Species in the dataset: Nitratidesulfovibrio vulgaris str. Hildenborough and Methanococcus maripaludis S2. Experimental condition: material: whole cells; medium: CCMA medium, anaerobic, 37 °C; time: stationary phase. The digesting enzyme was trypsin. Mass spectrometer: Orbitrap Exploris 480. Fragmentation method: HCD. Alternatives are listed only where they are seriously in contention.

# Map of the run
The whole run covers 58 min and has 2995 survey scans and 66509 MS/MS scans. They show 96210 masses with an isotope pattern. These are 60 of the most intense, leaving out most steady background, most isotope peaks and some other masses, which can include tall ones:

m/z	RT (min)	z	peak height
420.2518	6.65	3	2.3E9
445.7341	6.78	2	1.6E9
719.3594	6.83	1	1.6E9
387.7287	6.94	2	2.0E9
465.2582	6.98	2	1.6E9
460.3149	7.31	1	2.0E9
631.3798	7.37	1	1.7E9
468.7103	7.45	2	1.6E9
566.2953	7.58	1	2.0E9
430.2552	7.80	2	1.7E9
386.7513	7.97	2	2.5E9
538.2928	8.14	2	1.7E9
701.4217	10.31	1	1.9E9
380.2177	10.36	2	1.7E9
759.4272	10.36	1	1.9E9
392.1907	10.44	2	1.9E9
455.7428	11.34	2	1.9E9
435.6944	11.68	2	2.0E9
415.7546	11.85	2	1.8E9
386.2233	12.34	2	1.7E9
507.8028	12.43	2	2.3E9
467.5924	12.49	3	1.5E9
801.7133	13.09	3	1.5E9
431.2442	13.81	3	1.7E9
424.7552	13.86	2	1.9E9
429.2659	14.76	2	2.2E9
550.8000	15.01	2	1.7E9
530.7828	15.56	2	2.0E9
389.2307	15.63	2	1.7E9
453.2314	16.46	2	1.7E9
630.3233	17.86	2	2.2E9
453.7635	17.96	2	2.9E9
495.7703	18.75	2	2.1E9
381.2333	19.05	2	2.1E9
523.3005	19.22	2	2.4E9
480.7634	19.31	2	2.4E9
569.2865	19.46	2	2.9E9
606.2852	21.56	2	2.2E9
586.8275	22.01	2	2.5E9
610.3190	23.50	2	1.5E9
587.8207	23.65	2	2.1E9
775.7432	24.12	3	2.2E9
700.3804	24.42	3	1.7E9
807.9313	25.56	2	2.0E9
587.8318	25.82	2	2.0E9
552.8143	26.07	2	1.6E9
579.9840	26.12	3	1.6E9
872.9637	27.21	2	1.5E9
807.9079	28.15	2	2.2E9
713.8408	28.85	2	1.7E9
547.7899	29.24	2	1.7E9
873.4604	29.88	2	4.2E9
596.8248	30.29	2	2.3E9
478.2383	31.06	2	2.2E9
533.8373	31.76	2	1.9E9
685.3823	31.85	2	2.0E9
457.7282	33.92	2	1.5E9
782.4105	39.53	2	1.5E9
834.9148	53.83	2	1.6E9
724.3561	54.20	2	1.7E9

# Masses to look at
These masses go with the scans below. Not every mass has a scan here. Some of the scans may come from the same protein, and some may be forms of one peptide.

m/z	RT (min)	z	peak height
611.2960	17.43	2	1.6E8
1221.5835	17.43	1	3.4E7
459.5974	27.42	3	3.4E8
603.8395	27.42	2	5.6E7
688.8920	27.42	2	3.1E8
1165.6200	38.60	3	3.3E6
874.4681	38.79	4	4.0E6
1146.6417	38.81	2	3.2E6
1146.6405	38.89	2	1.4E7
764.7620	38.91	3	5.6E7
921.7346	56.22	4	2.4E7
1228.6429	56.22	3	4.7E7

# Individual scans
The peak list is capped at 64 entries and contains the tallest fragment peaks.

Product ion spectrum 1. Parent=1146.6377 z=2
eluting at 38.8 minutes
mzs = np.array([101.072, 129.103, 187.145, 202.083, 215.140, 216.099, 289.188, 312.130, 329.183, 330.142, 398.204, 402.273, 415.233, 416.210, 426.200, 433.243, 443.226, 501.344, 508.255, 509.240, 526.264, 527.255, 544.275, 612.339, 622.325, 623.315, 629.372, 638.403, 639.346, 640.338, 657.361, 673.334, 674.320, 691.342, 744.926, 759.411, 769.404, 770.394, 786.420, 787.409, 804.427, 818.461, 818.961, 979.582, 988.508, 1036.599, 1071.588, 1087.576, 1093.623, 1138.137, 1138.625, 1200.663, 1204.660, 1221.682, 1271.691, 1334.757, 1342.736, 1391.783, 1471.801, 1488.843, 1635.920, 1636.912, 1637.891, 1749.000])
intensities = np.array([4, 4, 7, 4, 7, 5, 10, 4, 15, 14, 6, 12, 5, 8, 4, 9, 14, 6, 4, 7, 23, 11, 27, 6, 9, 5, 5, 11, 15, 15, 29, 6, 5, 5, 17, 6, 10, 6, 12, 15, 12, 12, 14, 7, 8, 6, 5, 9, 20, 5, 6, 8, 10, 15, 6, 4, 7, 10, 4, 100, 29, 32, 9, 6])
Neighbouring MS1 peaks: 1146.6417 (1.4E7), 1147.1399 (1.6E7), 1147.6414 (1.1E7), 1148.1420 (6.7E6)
Peak labels: 289.188 y3 +AAK; 402.273 y4 +I; 501.344 y5 +V; 638.403 y6 +H; 979.582 y9 +PLM; 1036.599 y10 +G; 1093.623 y11 +G; 1221.682 y12 +Q; 1334.757 y13 +I; 1391.783 y14 +G; 1488.843 y15 +P; 744.926 y15²⁺; 1635.920 y16 +F; 818.461 y16²⁺; 1749.000 y17 +I; 215.140 b2 +TL; 329.183 b3 +N; 544.275 b5 +SQ; 657.361 b6 +I; 804.427 b7 +F; 1071.588 b10 +PGI; 129.103 y1-H2O; 1204.660 y12-NH3; 398.204 b4-H2O; 526.264 b5-H2O; 639.346 b6-H2O; 640.338 b6-NH3; 786.420 b7-H2O; 787.409 b7-NH3; 187.145 a2; 202.083 internal NS; 216.099 internal SQ; 312.130 internal NSQ-H2O; 330.142 internal NSQ; 415.233 internal IFPG; 443.226 internal LNSQ; 101.072 imm(Q); 818.961 y16²⁺+i; 1636.912 y16+i
Top hit: TLNSQIFPGIQGGPLMHVIAAK
Confidence in the match: very strong, 99%
Alternatives: none close

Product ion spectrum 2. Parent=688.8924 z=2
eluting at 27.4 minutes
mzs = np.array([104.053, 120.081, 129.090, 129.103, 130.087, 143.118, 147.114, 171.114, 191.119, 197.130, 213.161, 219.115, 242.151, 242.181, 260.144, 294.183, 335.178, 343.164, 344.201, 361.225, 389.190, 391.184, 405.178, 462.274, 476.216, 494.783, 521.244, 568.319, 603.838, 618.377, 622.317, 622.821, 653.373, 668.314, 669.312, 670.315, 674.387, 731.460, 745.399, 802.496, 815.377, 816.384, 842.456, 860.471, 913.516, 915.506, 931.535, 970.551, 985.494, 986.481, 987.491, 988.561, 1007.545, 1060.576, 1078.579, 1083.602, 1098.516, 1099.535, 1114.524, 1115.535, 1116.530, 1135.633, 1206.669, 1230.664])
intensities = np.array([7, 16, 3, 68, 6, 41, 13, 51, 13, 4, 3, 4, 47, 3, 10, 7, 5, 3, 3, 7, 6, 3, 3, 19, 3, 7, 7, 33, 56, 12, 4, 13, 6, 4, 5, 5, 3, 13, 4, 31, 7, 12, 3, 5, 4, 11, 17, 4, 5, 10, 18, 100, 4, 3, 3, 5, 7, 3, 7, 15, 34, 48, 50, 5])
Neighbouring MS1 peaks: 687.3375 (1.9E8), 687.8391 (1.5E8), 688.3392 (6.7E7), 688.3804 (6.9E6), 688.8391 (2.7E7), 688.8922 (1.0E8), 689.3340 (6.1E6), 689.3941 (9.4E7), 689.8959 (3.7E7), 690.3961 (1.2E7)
Peak labels: 147.114 y1 +K; 294.183 y2 +F; 462.274 y4 +PA; 618.377 y5 +R; 731.460 y6 +L; 802.496 y7 +A; 931.535 y8 +E; 988.561 y9 +G; 494.783 y9²⁺; 1135.633 y10 +F; 568.319 y10²⁺; 1206.669 y11 +A; 603.838 y11²⁺; 653.373 y12²⁺ +V; 171.114 b2 +AV; 242.151 b3 +A; 915.506 b9; 1083.602 b11 +PA; 1230.664 b12 +F; 129.103 y1-H2O; 130.087 y1-NH3; 970.551 y9-H2O; 143.118 a2; 191.119 internal AF-CO; 219.115 internal AF; 405.178 internal AFGE; 120.081 imm(F)
Top hit: AVAFGEALRPAFK
Confidence in the match: very strong, 99%
Alternatives: none close
Probably co-isolated: MKEGIFFGEGMK (2+), giving 260.144 b2; 335.178 y3; 389.190 b3; 521.244 y5; 668.314 y6; 815.377 y7; 1114.524 y10

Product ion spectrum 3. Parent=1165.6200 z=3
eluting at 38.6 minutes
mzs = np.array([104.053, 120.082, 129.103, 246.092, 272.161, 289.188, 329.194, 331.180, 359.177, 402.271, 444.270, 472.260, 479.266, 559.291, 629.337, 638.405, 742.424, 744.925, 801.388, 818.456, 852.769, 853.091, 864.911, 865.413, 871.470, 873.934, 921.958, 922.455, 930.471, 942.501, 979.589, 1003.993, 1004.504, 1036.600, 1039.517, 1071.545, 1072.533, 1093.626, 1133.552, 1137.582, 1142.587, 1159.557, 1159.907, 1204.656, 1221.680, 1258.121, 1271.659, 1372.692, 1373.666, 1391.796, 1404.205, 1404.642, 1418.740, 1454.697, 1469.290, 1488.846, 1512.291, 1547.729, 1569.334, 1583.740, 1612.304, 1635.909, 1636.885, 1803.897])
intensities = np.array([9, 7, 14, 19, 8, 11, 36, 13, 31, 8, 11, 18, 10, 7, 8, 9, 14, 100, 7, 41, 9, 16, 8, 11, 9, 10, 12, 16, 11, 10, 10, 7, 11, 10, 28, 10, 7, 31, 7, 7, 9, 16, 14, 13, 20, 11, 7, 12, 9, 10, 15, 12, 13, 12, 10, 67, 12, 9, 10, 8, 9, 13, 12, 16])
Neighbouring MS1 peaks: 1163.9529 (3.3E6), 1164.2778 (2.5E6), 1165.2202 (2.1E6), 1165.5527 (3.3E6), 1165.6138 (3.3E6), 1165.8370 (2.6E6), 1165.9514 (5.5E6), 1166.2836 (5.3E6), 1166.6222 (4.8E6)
Compared with scan 1, this peptide measures about 1202.58 Da heavier. The peaks in common include scan 1's y10, y11, y12, y14, y15, y15²⁺, y16 and y16²⁺.
Peak labels: 289.188 y3 +AAK; 402.271 y4 +I; 638.405 y6 +HV; 979.589 y9 +PLM; 1036.600 y10 +G; 1093.626 y11 +G; 1221.680 y12 +Q; 1391.796 y14 +GI; 1488.846 y15 +P; 744.925 y15²⁺; 1635.909 y16 +F; 818.456 y16²⁺; 1512.291 y29²⁺; 246.092 b3 +GGM; 359.177 b4 +I; 472.260 b5 +L; 559.291 b6 +S; 873.934 b17²⁺; 930.471 b18²⁺ +I; 1003.993 b19²⁺ +F; 1137.582 b22²⁺ +PGI; 129.103 y1-H2O; 272.161 y3-NH3; 1204.656 y12-NH3; 801.388 b16-NH3²⁺; 864.911 b17-H2O²⁺; 865.413 b17-NH3²⁺; 921.958 b18-NH3²⁺; 1072.533 b21-NH3²⁺; 331.180 a4; 104.053 imm(M); 120.082 imm(F); 922.455 b18-NH3²⁺+i
Top hit: GGMILSTEDNGKTLNSQIFPGIQGGPLMHVIAAK
Confidence in the match: strong, 90%
Alternatives: none close

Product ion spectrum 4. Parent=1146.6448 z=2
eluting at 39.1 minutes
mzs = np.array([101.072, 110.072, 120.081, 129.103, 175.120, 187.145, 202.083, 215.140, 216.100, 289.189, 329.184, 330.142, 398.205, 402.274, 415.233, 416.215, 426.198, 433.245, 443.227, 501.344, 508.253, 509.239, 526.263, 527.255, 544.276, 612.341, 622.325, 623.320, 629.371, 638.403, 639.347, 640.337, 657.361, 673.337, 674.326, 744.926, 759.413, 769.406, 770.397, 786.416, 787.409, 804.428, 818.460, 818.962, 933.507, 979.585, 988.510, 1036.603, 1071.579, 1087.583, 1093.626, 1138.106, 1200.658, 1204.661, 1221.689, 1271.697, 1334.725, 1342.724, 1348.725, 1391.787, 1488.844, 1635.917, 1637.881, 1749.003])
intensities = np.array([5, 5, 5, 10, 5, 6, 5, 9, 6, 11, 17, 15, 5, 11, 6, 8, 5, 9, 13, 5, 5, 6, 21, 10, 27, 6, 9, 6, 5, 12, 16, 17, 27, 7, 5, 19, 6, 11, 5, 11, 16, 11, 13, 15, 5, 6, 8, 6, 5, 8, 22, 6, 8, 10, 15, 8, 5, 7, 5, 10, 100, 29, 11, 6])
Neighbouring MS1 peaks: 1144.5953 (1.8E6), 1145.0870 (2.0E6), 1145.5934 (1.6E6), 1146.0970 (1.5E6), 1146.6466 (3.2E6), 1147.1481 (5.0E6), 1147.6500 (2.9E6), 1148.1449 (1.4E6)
Same precursor as scan 1 and at about the same time. Recurring here: that scan's y11, y12, y14, y15, y15²⁺, y16, y16²⁺ and y17.
Peak labels: 289.189 y3 +AAK; 402.274 y4 +I; 501.344 y5 +V; 638.403 y6 +H; 979.585 y9 +PLM; 1036.603 y10 +G; 1093.626 y11 +G; 1221.689 y12 +Q; 1391.787 y14 +GI; 1488.844 y15 +P; 744.926 y15²⁺; 1635.917 y16 +F; 818.460 y16²⁺; 1749.003 y17 +I; 215.140 b2 +TL; 329.184 b3 +N; 416.215 b4 +S; 544.276 b5 +Q; 657.361 b6 +I; 804.428 b7 +F; 129.103 y1-H2O; 1204.661 y12-NH3; 398.205 b4-H2O; 526.263 b5-H2O; 527.255 b5-NH3; 639.347 b6-H2O; 640.337 b6-NH3; 786.416 b7-H2O; 787.409 b7-NH3; 187.145 a2; 202.083 internal NS; 216.100 internal SQ; 330.142 internal NSQ; 443.227 internal LNSQ; 101.072 imm(Q); 110.072 imm(H); 120.081 imm(F); 818.962 y16²⁺+i
Top hit: TLNSQIFPGIQGGPLMHVIAAK
Confidence in the match: strong, 90%
Alternatives: none close

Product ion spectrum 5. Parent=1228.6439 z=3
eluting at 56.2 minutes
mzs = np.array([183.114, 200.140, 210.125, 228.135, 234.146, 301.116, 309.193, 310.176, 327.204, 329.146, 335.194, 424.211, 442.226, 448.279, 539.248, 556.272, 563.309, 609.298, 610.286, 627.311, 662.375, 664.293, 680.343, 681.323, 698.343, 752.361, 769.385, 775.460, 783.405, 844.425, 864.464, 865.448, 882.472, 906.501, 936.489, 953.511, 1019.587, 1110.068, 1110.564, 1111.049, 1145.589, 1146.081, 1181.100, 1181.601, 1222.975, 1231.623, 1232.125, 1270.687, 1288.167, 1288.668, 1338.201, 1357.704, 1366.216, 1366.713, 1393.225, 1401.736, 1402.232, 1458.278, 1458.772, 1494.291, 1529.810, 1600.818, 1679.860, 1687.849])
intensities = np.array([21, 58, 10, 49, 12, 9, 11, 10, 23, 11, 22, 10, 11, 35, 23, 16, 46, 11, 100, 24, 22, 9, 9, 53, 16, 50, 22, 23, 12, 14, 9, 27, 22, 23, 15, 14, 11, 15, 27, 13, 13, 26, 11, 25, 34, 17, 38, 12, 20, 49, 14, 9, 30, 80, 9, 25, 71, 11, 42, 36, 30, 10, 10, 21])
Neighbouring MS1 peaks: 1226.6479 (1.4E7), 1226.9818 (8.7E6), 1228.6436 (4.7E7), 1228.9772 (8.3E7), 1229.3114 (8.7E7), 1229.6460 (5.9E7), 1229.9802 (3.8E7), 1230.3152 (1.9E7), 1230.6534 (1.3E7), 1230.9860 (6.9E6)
Peak labels: 234.146 y2 +SK; 335.194 y3 +T; 448.279 y4 +L; 563.309 y5 +D; 662.375 y6 +V; 775.460 y7 +L; 906.501 y8 +M; 1019.587 y9 +L; 1270.687 y11 +NH; 1600.818 y15; 1687.849 y16 +S; 844.425 y16²⁺; 1110.068 y21²⁺; 1145.589 y22²⁺ +A; 1181.100 y23²⁺ +A; 1231.623 y24²⁺ +T; 1288.167 y25²⁺ +L; 1366.216 y27²⁺ +GV; 1401.736 y28²⁺ +A; 1458.278 y29²⁺ +L; 228.135 b2 +QV; 327.204 b3 +V; 442.226 b4 +D; 556.272 b5 +N; 627.311 b6 +A; 698.343 b7 +A; 769.385 b8 +A; 882.472 b9 +L; 953.511 b10 +A; 1357.704 y27-NH3²⁺; 1393.225 y28-NH3²⁺; 210.125 b2-H2O; 309.193 b3-H2O; 310.176 b3-NH3; 539.248 b5-NH3; 609.298 b6-H2O; 610.286 b6-NH3; 680.343 b7-H2O; 681.323 b7-NH3; 752.361 b8-NH3; 864.464 b9-H2O; 865.448 b9-NH3; 936.489 b10-NH3; 200.140 a2; 1222.975 prec-NH3³⁺; 301.116 internal DNA; 329.146 internal VDN; 1110.564 y21²⁺+i; 1146.081 y22²⁺+i; 1181.601 y23²⁺+i; 1232.125 y24²⁺+i; 1288.668 y25²⁺+i; 1366.713 y27²⁺+i; 1402.232 y28²⁺+i
Top hit: QVVDNAAALAGVLTAAGFDLVSGGTDNHLMLVDLTSK
Confidence in the match: very strong, 99%
Alternatives: none close

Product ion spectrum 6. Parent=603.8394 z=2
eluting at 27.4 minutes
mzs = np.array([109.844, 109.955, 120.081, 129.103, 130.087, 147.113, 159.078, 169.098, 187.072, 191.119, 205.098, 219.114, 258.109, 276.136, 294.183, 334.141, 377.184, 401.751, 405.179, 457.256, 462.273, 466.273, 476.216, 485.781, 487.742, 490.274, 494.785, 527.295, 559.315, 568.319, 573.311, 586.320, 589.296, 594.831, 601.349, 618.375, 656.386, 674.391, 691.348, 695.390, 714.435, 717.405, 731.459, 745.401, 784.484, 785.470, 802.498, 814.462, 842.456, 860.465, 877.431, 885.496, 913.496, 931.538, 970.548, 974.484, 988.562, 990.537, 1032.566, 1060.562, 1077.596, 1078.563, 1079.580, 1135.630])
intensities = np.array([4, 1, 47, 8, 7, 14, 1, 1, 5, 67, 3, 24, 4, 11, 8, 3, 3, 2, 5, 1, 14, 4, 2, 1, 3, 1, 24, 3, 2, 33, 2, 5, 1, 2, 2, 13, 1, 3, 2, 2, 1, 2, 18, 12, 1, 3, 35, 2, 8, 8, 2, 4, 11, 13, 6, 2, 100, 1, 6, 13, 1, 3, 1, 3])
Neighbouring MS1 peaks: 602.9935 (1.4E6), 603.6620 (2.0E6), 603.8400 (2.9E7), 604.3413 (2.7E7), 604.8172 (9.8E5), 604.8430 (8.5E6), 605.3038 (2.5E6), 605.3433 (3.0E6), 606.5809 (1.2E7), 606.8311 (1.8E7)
Relative to scan 2, this peptide measures about 170.11 Da lighter. The two peak together, so the shorter may have broken off the longer in the ion source. Shared peaks include that scan's y5, y6, y7, y8, y9, y9²⁺, y10 and y10²⁺. Shifted by that mass: scan 2's b9 to 745.401 (b7 here), b11 to 913.496 (b9 here), b12 to 1060.562 (b10 here).
Peak labels: 147.113 y1 +K; 294.183 y2 +F; 462.273 y4 +PA; 618.375 y5 +R; 731.459 y6 +L; 802.498 y7 +A; 401.751 y7²⁺; 931.538 y8 +E; 466.273 y8²⁺; 988.562 y9 +G; 494.785 y9²⁺; 1135.630 y10 +F; 568.319 y10²⁺; 219.114 b2 +AF; 276.136 b3 +G; 405.179 b4 +E; 476.216 b5 +A; 589.296 b6 +L; 745.401 b7 +R; 842.456 b8 +P; 913.496 b9 +A; 1060.562 b10 +F; 129.103 y1-H2O; 130.087 y1-NH3; 601.349 y5-NH3; 714.435 y6-NH3; 785.470 y7-NH3; 970.548 y9-H2O; 485.781 y9-H2O²⁺; 559.315 y10-H2O²⁺; 191.119 a2; 377.184 a4; 717.405 a7; 814.462 a8; 885.496 a9; 1032.566 a10; 594.831 prec-H2O²⁺; 159.078 internal GE-CO; 169.098 internal PA; 187.072 internal GE; 205.098 internal FG; 258.109 internal GEA; 334.141 internal FGE; 120.081 imm(F)
Top hit: AFGEALRPAFK
Confidence in the match: very strong, 99%
Alternatives: none close

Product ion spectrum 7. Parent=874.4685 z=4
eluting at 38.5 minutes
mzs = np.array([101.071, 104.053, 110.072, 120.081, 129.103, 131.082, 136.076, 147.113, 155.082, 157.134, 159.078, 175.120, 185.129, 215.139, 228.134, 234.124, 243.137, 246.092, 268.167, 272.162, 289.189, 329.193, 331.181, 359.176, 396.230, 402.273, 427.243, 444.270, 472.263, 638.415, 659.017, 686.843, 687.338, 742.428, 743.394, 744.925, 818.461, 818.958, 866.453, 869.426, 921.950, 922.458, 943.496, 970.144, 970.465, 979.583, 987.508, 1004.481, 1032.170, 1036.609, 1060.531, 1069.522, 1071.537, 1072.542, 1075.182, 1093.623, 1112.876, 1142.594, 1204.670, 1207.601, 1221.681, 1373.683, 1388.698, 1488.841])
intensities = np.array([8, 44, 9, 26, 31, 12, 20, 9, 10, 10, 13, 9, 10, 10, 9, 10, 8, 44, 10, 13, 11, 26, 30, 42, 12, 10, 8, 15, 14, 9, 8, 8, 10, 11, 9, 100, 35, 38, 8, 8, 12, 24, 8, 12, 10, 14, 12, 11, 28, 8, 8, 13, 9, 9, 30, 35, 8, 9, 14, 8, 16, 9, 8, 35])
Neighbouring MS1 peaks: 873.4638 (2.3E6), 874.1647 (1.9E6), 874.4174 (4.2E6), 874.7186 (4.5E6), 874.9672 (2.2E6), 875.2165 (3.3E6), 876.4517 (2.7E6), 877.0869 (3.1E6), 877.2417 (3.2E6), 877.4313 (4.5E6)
Same neutral mass as scan 3, in a different charge state and at about the same time. Recurring here: scan 3's y4, y9, y10, y11, y12, y15, y15²⁺ and y16²⁺.
Peak labels: 147.113 y1 +K; 289.189 y3 +AA; 402.273 y4 +I; 979.583 y9; 1036.609 y10 +G; 1093.623 y11 +G; 1221.681 y12 +Q; 1488.841 y15 +PGI; 744.925 y15²⁺; 818.461 y16²⁺ +F; 246.092 b3 +GGM; 359.176 b4 +I; 472.263 b5 +L; 129.103 y1-H2O; 272.162 y3-NH3; 921.950 b18-NH3²⁺; 331.181 a4; 155.082 internal PG; 157.134 internal IA-CO; 185.129 internal IA; 215.139 internal TL; 228.134 internal LN; 268.167 internal PGI; 101.071 imm(Q); 104.053 imm(M); 110.072 imm(H); 120.081 imm(F); 818.958 y16²⁺+i; 922.458 b18-NH3²⁺+i
Top hit: GGMILSTEDNGKTLNSQIFPGIQGGPLMHVIAAK
Confidence in the match: strong, 90%
Alternatives: none close

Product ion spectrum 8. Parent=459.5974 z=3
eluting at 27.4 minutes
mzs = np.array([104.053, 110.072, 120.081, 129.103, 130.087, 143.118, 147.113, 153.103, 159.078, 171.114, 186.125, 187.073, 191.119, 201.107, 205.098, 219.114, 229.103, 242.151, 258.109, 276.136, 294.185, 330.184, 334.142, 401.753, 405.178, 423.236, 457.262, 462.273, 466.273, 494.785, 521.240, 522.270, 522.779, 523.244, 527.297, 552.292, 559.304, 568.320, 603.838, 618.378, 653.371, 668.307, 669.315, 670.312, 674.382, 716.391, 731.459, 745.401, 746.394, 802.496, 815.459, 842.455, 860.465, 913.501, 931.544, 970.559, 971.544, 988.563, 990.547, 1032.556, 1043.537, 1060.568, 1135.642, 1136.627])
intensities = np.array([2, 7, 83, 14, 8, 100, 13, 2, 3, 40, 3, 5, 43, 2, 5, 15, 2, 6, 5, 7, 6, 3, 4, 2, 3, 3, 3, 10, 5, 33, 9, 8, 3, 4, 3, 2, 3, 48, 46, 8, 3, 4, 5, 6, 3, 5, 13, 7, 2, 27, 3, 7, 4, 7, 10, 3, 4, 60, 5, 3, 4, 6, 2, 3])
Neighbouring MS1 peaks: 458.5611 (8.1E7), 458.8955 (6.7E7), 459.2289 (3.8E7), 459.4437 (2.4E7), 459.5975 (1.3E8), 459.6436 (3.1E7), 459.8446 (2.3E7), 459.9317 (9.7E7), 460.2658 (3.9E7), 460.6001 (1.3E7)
Same neutral mass as scan 2, in a different charge state and at about the same time. The peaks in common include that scan's y6, y7, y8, y9, y9²⁺, y10²⁺, y11²⁺ and y12²⁺.
Peak labels: 147.113 y1 +K; 294.185 y2 +F; 462.273 y4 +PA; 618.378 y5 +R; 731.459 y6 +L; 802.496 y7 +A; 401.753 y7²⁺; 931.544 y8 +E; 466.273 y8²⁺; 988.563 y9 +G; 494.785 y9²⁺; 568.320 y10²⁺ +F; 603.838 y11²⁺ +A; 653.371 y12²⁺ +V; 171.114 b2 +AV; 242.151 b3 +A; 129.103 y1-H2O; 130.087 y1-NH3; 970.559 y9-H2O; 971.544 y9-NH3; 153.103 b2-H2O; 143.118 a2; 159.078 internal GE-CO; 187.073 internal GE; 191.119 internal AF-CO; 205.098 internal FG; 219.114 internal AF; 258.109 internal GEA; 276.136 internal AFG; 334.142 internal FGE; 405.178 internal AFGE; 120.081 imm(F)
Top hit: AVAFGEALRPAFK
Confidence in the match: very strong, 99%
Alternatives: none close
Probably co-isolated: FPGKPMADIHGVPMVGHVTFR (5+), giving 423.236 y3; 527.297 b5; 716.391 y6; 815.459 y7

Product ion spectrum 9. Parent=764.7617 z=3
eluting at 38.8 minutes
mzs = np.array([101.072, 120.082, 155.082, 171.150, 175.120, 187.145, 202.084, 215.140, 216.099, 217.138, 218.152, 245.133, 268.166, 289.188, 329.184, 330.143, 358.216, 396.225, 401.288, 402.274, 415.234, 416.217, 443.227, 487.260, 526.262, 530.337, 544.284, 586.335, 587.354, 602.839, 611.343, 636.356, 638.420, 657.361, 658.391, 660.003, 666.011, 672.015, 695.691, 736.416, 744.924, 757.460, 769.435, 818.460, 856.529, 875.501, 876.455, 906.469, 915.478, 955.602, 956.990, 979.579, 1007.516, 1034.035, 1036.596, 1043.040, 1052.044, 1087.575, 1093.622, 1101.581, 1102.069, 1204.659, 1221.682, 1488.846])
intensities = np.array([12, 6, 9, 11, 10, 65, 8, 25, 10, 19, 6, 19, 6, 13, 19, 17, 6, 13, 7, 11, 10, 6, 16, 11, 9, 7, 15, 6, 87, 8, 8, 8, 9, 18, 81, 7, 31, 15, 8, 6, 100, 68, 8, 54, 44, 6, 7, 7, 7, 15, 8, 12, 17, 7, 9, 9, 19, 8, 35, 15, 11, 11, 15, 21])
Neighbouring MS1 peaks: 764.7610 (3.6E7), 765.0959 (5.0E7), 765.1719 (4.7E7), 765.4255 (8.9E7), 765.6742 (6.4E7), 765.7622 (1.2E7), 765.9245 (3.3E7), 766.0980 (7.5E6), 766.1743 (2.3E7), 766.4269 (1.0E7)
Same neutral mass as scan 1, at another charge and at about the same time. The peaks in common include scan 1's y4, y9, y10, y11, y12, y15, y15²⁺ and y16²⁺.
Peak labels: 218.152 y2 +AK; 289.188 y3 +A; 402.274 y4 +I; 769.435 y7 +MHV; 979.579 y9 +PL; 1036.596 y10 +G; 1093.622 y11 +G; 1221.682 y12 +Q; 611.343 y12²⁺; 1488.846 y15 +PGI; 744.924 y15²⁺; 818.460 y16²⁺ +F; 215.140 b2 +TL; 329.184 b3 +N; 416.217 b4 +S; 657.361 b6 +QI; 1204.659 y12-NH3; 736.416 y15-NH3²⁺; 526.262 b5-H2O; 187.145 a2; 155.082 internal PG; 202.084 internal NS; 216.099 internal SQ; 268.166 internal PGI; 330.143 internal NSQ; 396.225 internal PGIQ; 415.234 internal IFPG; 443.227 internal LNSQ; 101.072 imm(Q); 120.082 imm(F)
Top hit: TLNSQIFPGIQGGPLMHVIAAK
Confidence in the match: very strong, 99%
Alternatives: none close
Probably co-isolated: MLIEVAKTQEKEVGDGTTTAVVVAGELLR (4+), giving 175.120 y1; 245.133 b2; 358.216 b3; 401.288 y3; 487.260 b4; 587.354 y5; 658.391 y6; 757.460 y7; 856.529 y8; 955.602 y9

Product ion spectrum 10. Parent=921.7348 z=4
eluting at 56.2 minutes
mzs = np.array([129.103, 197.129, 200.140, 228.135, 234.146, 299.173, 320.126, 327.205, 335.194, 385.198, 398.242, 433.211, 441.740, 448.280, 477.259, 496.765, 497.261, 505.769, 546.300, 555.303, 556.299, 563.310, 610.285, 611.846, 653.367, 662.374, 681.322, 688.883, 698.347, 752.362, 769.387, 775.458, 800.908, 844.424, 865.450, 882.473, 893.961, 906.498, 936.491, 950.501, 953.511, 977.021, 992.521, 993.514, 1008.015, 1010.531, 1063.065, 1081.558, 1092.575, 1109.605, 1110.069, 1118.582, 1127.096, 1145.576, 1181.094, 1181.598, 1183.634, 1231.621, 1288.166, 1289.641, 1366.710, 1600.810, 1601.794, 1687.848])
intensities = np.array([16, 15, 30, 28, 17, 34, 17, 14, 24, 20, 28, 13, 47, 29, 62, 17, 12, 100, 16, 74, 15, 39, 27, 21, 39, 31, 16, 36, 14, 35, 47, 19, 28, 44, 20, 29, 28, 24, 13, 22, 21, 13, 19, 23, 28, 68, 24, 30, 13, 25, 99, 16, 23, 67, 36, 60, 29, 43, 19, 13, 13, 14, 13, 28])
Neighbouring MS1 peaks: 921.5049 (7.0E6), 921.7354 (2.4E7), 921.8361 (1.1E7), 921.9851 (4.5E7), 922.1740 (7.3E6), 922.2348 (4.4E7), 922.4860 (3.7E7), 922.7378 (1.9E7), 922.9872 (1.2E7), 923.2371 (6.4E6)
Same neutral mass as scan 5, in a different charge state and at about the same time. Shared peaks include scan 5's y15, y16, y16²⁺, y21²⁺, y22²⁺, y23²⁺, y24²⁺ and y25²⁺.
Peak labels: 234.146 y2 +SK; 335.194 y3 +T; 448.280 y4 +L; 563.310 y5 +D; 662.374 y6 +V; 775.458 y7 +L; 906.498 y8 +M; 1600.810 y15; 800.908 y15²⁺; 1687.848 y16 +S; 844.424 y16²⁺; 893.961 y17²⁺ +V; 950.501 y18²⁺ +L; 1008.015 y19²⁺ +D; 1081.558 y20²⁺ +F; 1110.069 y21²⁺ +G; 1145.576 y22²⁺ +A; 1181.094 y23²⁺ +A; 1231.621 y24²⁺ +T; 1288.166 y25²⁺ +L; 228.135 b2 +QV; 327.205 b3 +V; 698.347 b7; 769.387 b8 +A; 882.473 b9 +L; 953.511 b10 +A; 1010.531 b11 +G; 1109.605 b12 +V; 129.103 y1-H2O; 610.285 b6-NH3; 681.322 b7-NH3; 752.362 b8-NH3; 865.450 b9-NH3; 936.491 b10-NH3; 992.521 b11-H2O; 993.514 b11-NH3; 1092.575 b12-NH3; 200.140 a2; 320.126 internal GFD; 433.211 internal GFDL; 1181.598 y23²⁺+i
Top hit: QVVDNAAALAGVLTAAGFDLVSGGTDNHLMLVDLTSK
Confidence in the match: very strong, 99%
Alternatives: none close

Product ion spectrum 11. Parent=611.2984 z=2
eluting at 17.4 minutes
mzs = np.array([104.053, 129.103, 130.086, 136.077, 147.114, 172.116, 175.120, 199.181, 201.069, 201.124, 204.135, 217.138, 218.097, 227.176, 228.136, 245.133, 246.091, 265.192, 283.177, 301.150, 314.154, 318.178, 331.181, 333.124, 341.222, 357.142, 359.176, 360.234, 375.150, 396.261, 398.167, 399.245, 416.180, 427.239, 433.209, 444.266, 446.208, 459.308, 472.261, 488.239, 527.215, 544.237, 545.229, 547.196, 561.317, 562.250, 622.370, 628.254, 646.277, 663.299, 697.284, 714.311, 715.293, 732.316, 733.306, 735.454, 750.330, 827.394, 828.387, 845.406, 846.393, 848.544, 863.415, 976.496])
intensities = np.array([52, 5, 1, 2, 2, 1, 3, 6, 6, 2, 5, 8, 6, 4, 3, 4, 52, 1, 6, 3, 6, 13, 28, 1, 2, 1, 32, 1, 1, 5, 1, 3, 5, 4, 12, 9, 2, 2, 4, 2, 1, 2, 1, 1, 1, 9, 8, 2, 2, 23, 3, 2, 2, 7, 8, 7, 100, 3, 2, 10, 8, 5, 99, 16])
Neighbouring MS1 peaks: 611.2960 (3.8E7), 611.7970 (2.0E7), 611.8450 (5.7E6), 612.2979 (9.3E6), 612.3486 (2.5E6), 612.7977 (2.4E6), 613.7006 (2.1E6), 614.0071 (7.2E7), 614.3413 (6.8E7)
Relative to scan 3, this peptide measures about 2273.26 Da lighter. Shared peaks include scan 3's b3, b4 and b5.
Peak labels: 147.114 y1 +K; 204.135 y2 +G; 318.178 y3 +N; 433.209 y4 +D; 562.250 y5 +E; 663.299 y6 +T; 750.330 y7 +S; 863.415 y8 +L; 976.496 y9 +I; 246.091 b3 +GGM; 359.176 b4 +I; 472.261 b5 +L; 129.103 y1-H2O; 130.086 y1-NH3; 301.150 y3-NH3; 416.180 y4-NH3; 544.237 y5-H2O; 646.277 y6-NH3; 732.316 y7-H2O; 733.306 y7-NH3; 845.406 y8-H2O; 846.393 y8-NH3; 218.097 a3; 331.181 a4; 444.266 a5; 199.181 internal IL-CO; 201.124 internal LS; 217.138 internal MI-CO; 227.176 internal IL; 245.133 internal MI; 104.053 imm(M)
Top hit: GGMILSTEDNGK
Confidence in the match: very strong, 99%
Alternatives: none close
Probably co-isolated: TGSELIYVGKR (2+), giving 175.120 y1; 360.234 y3; 375.150 b4; 459.308 y4; 488.239 b5; 622.370 y5; 735.454 y6; 848.544 y7

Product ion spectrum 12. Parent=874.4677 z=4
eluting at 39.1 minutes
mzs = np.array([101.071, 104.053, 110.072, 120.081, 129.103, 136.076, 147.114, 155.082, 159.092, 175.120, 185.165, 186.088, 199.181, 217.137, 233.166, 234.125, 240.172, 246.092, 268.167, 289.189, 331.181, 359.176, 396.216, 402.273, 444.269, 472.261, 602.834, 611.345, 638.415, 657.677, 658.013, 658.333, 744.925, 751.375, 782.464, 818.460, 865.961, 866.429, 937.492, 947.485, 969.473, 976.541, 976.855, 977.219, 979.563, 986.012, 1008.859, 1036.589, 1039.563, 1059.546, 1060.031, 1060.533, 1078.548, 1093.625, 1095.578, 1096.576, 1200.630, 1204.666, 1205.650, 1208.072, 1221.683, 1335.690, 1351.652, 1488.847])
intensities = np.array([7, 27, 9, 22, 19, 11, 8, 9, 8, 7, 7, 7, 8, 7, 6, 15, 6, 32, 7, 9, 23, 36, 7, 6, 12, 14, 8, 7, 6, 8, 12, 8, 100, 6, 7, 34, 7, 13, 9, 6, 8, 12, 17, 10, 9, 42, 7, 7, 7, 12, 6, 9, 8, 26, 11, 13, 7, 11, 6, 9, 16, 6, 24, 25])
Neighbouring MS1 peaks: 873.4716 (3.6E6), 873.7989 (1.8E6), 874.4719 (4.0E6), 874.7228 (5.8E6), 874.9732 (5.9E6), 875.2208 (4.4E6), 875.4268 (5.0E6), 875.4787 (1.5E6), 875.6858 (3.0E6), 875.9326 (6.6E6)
Same precursor as scan 7. The peaks in common include scan 7's y1, y3, y4, y11, y12, y15, y15²⁺ and y16²⁺.
Peak labels: 147.114 y1 +K; 289.189 y3 +AA; 402.273 y4 +I; 1093.625 y11; 1221.683 y12 +Q; 611.345 y12²⁺; 1488.847 y15 +PGI; 744.925 y15²⁺; 818.460 y16²⁺ +F; 1039.563 y20²⁺; 246.092 b3 +GGM; 359.176 b4 +I; 472.261 b5 +L; 129.103 y1-H2O; 1204.666 y12-NH3; 602.834 y12-NH3²⁺; 331.181 a4; 444.269 a5; 155.082 internal PG; 186.088 internal QG; 268.167 internal PGI; 101.071 imm(Q); 104.053 imm(M); 110.072 imm(H); 120.081 imm(F)
Top hit: GGMILSTEDNGKTLNSQIFPGIQGGPLMHVIAAK
Confidence in the match: strong, 90%
Alternatives: none close

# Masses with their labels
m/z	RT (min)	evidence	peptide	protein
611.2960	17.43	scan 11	GGMILSTEDNGK	glyA
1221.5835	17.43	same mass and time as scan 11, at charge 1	GGMILSTEDNGK	glyA
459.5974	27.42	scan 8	AVAFGEALRPAFK	glyA
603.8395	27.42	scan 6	AFGEALRPAFK	glyA
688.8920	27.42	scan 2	AVAFGEALRPAFK	glyA
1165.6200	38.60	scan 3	GGMILSTEDNGKTLNSQIFPGIQGGPLMHVIAAK	glyA
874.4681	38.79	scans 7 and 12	GGMILSTEDNGKTLNSQIFPGIQGGPLMHVIAAK	glyA
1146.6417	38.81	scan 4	TLNSQIFPGIQGGPLMHVIAAK	glyA
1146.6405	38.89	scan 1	TLNSQIFPGIQGGPLMHVIAAK	glyA
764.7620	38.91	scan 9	TLNSQIFPGIQGGPLMHVIAAK	glyA
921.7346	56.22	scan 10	QVVDNAAALAGVLTAAGFDLVSGGTDNHLMLVDLTSK	glyA
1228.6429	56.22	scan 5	QVVDNAAALAGVLTAAGFDLVSGGTDNHLMLVDLTSK	glyA

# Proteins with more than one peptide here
- Scans 1, 2, 3, 4, 5, 6, 7, 8, 9, 10, 11 and 12: 6 peptides of Serine hydroxymethyltransferase (glyA, Q72CT0, Nitratidesulfovibrio vulgaris). These scans cover residues 233-279 and 284-320 of its 412 residues.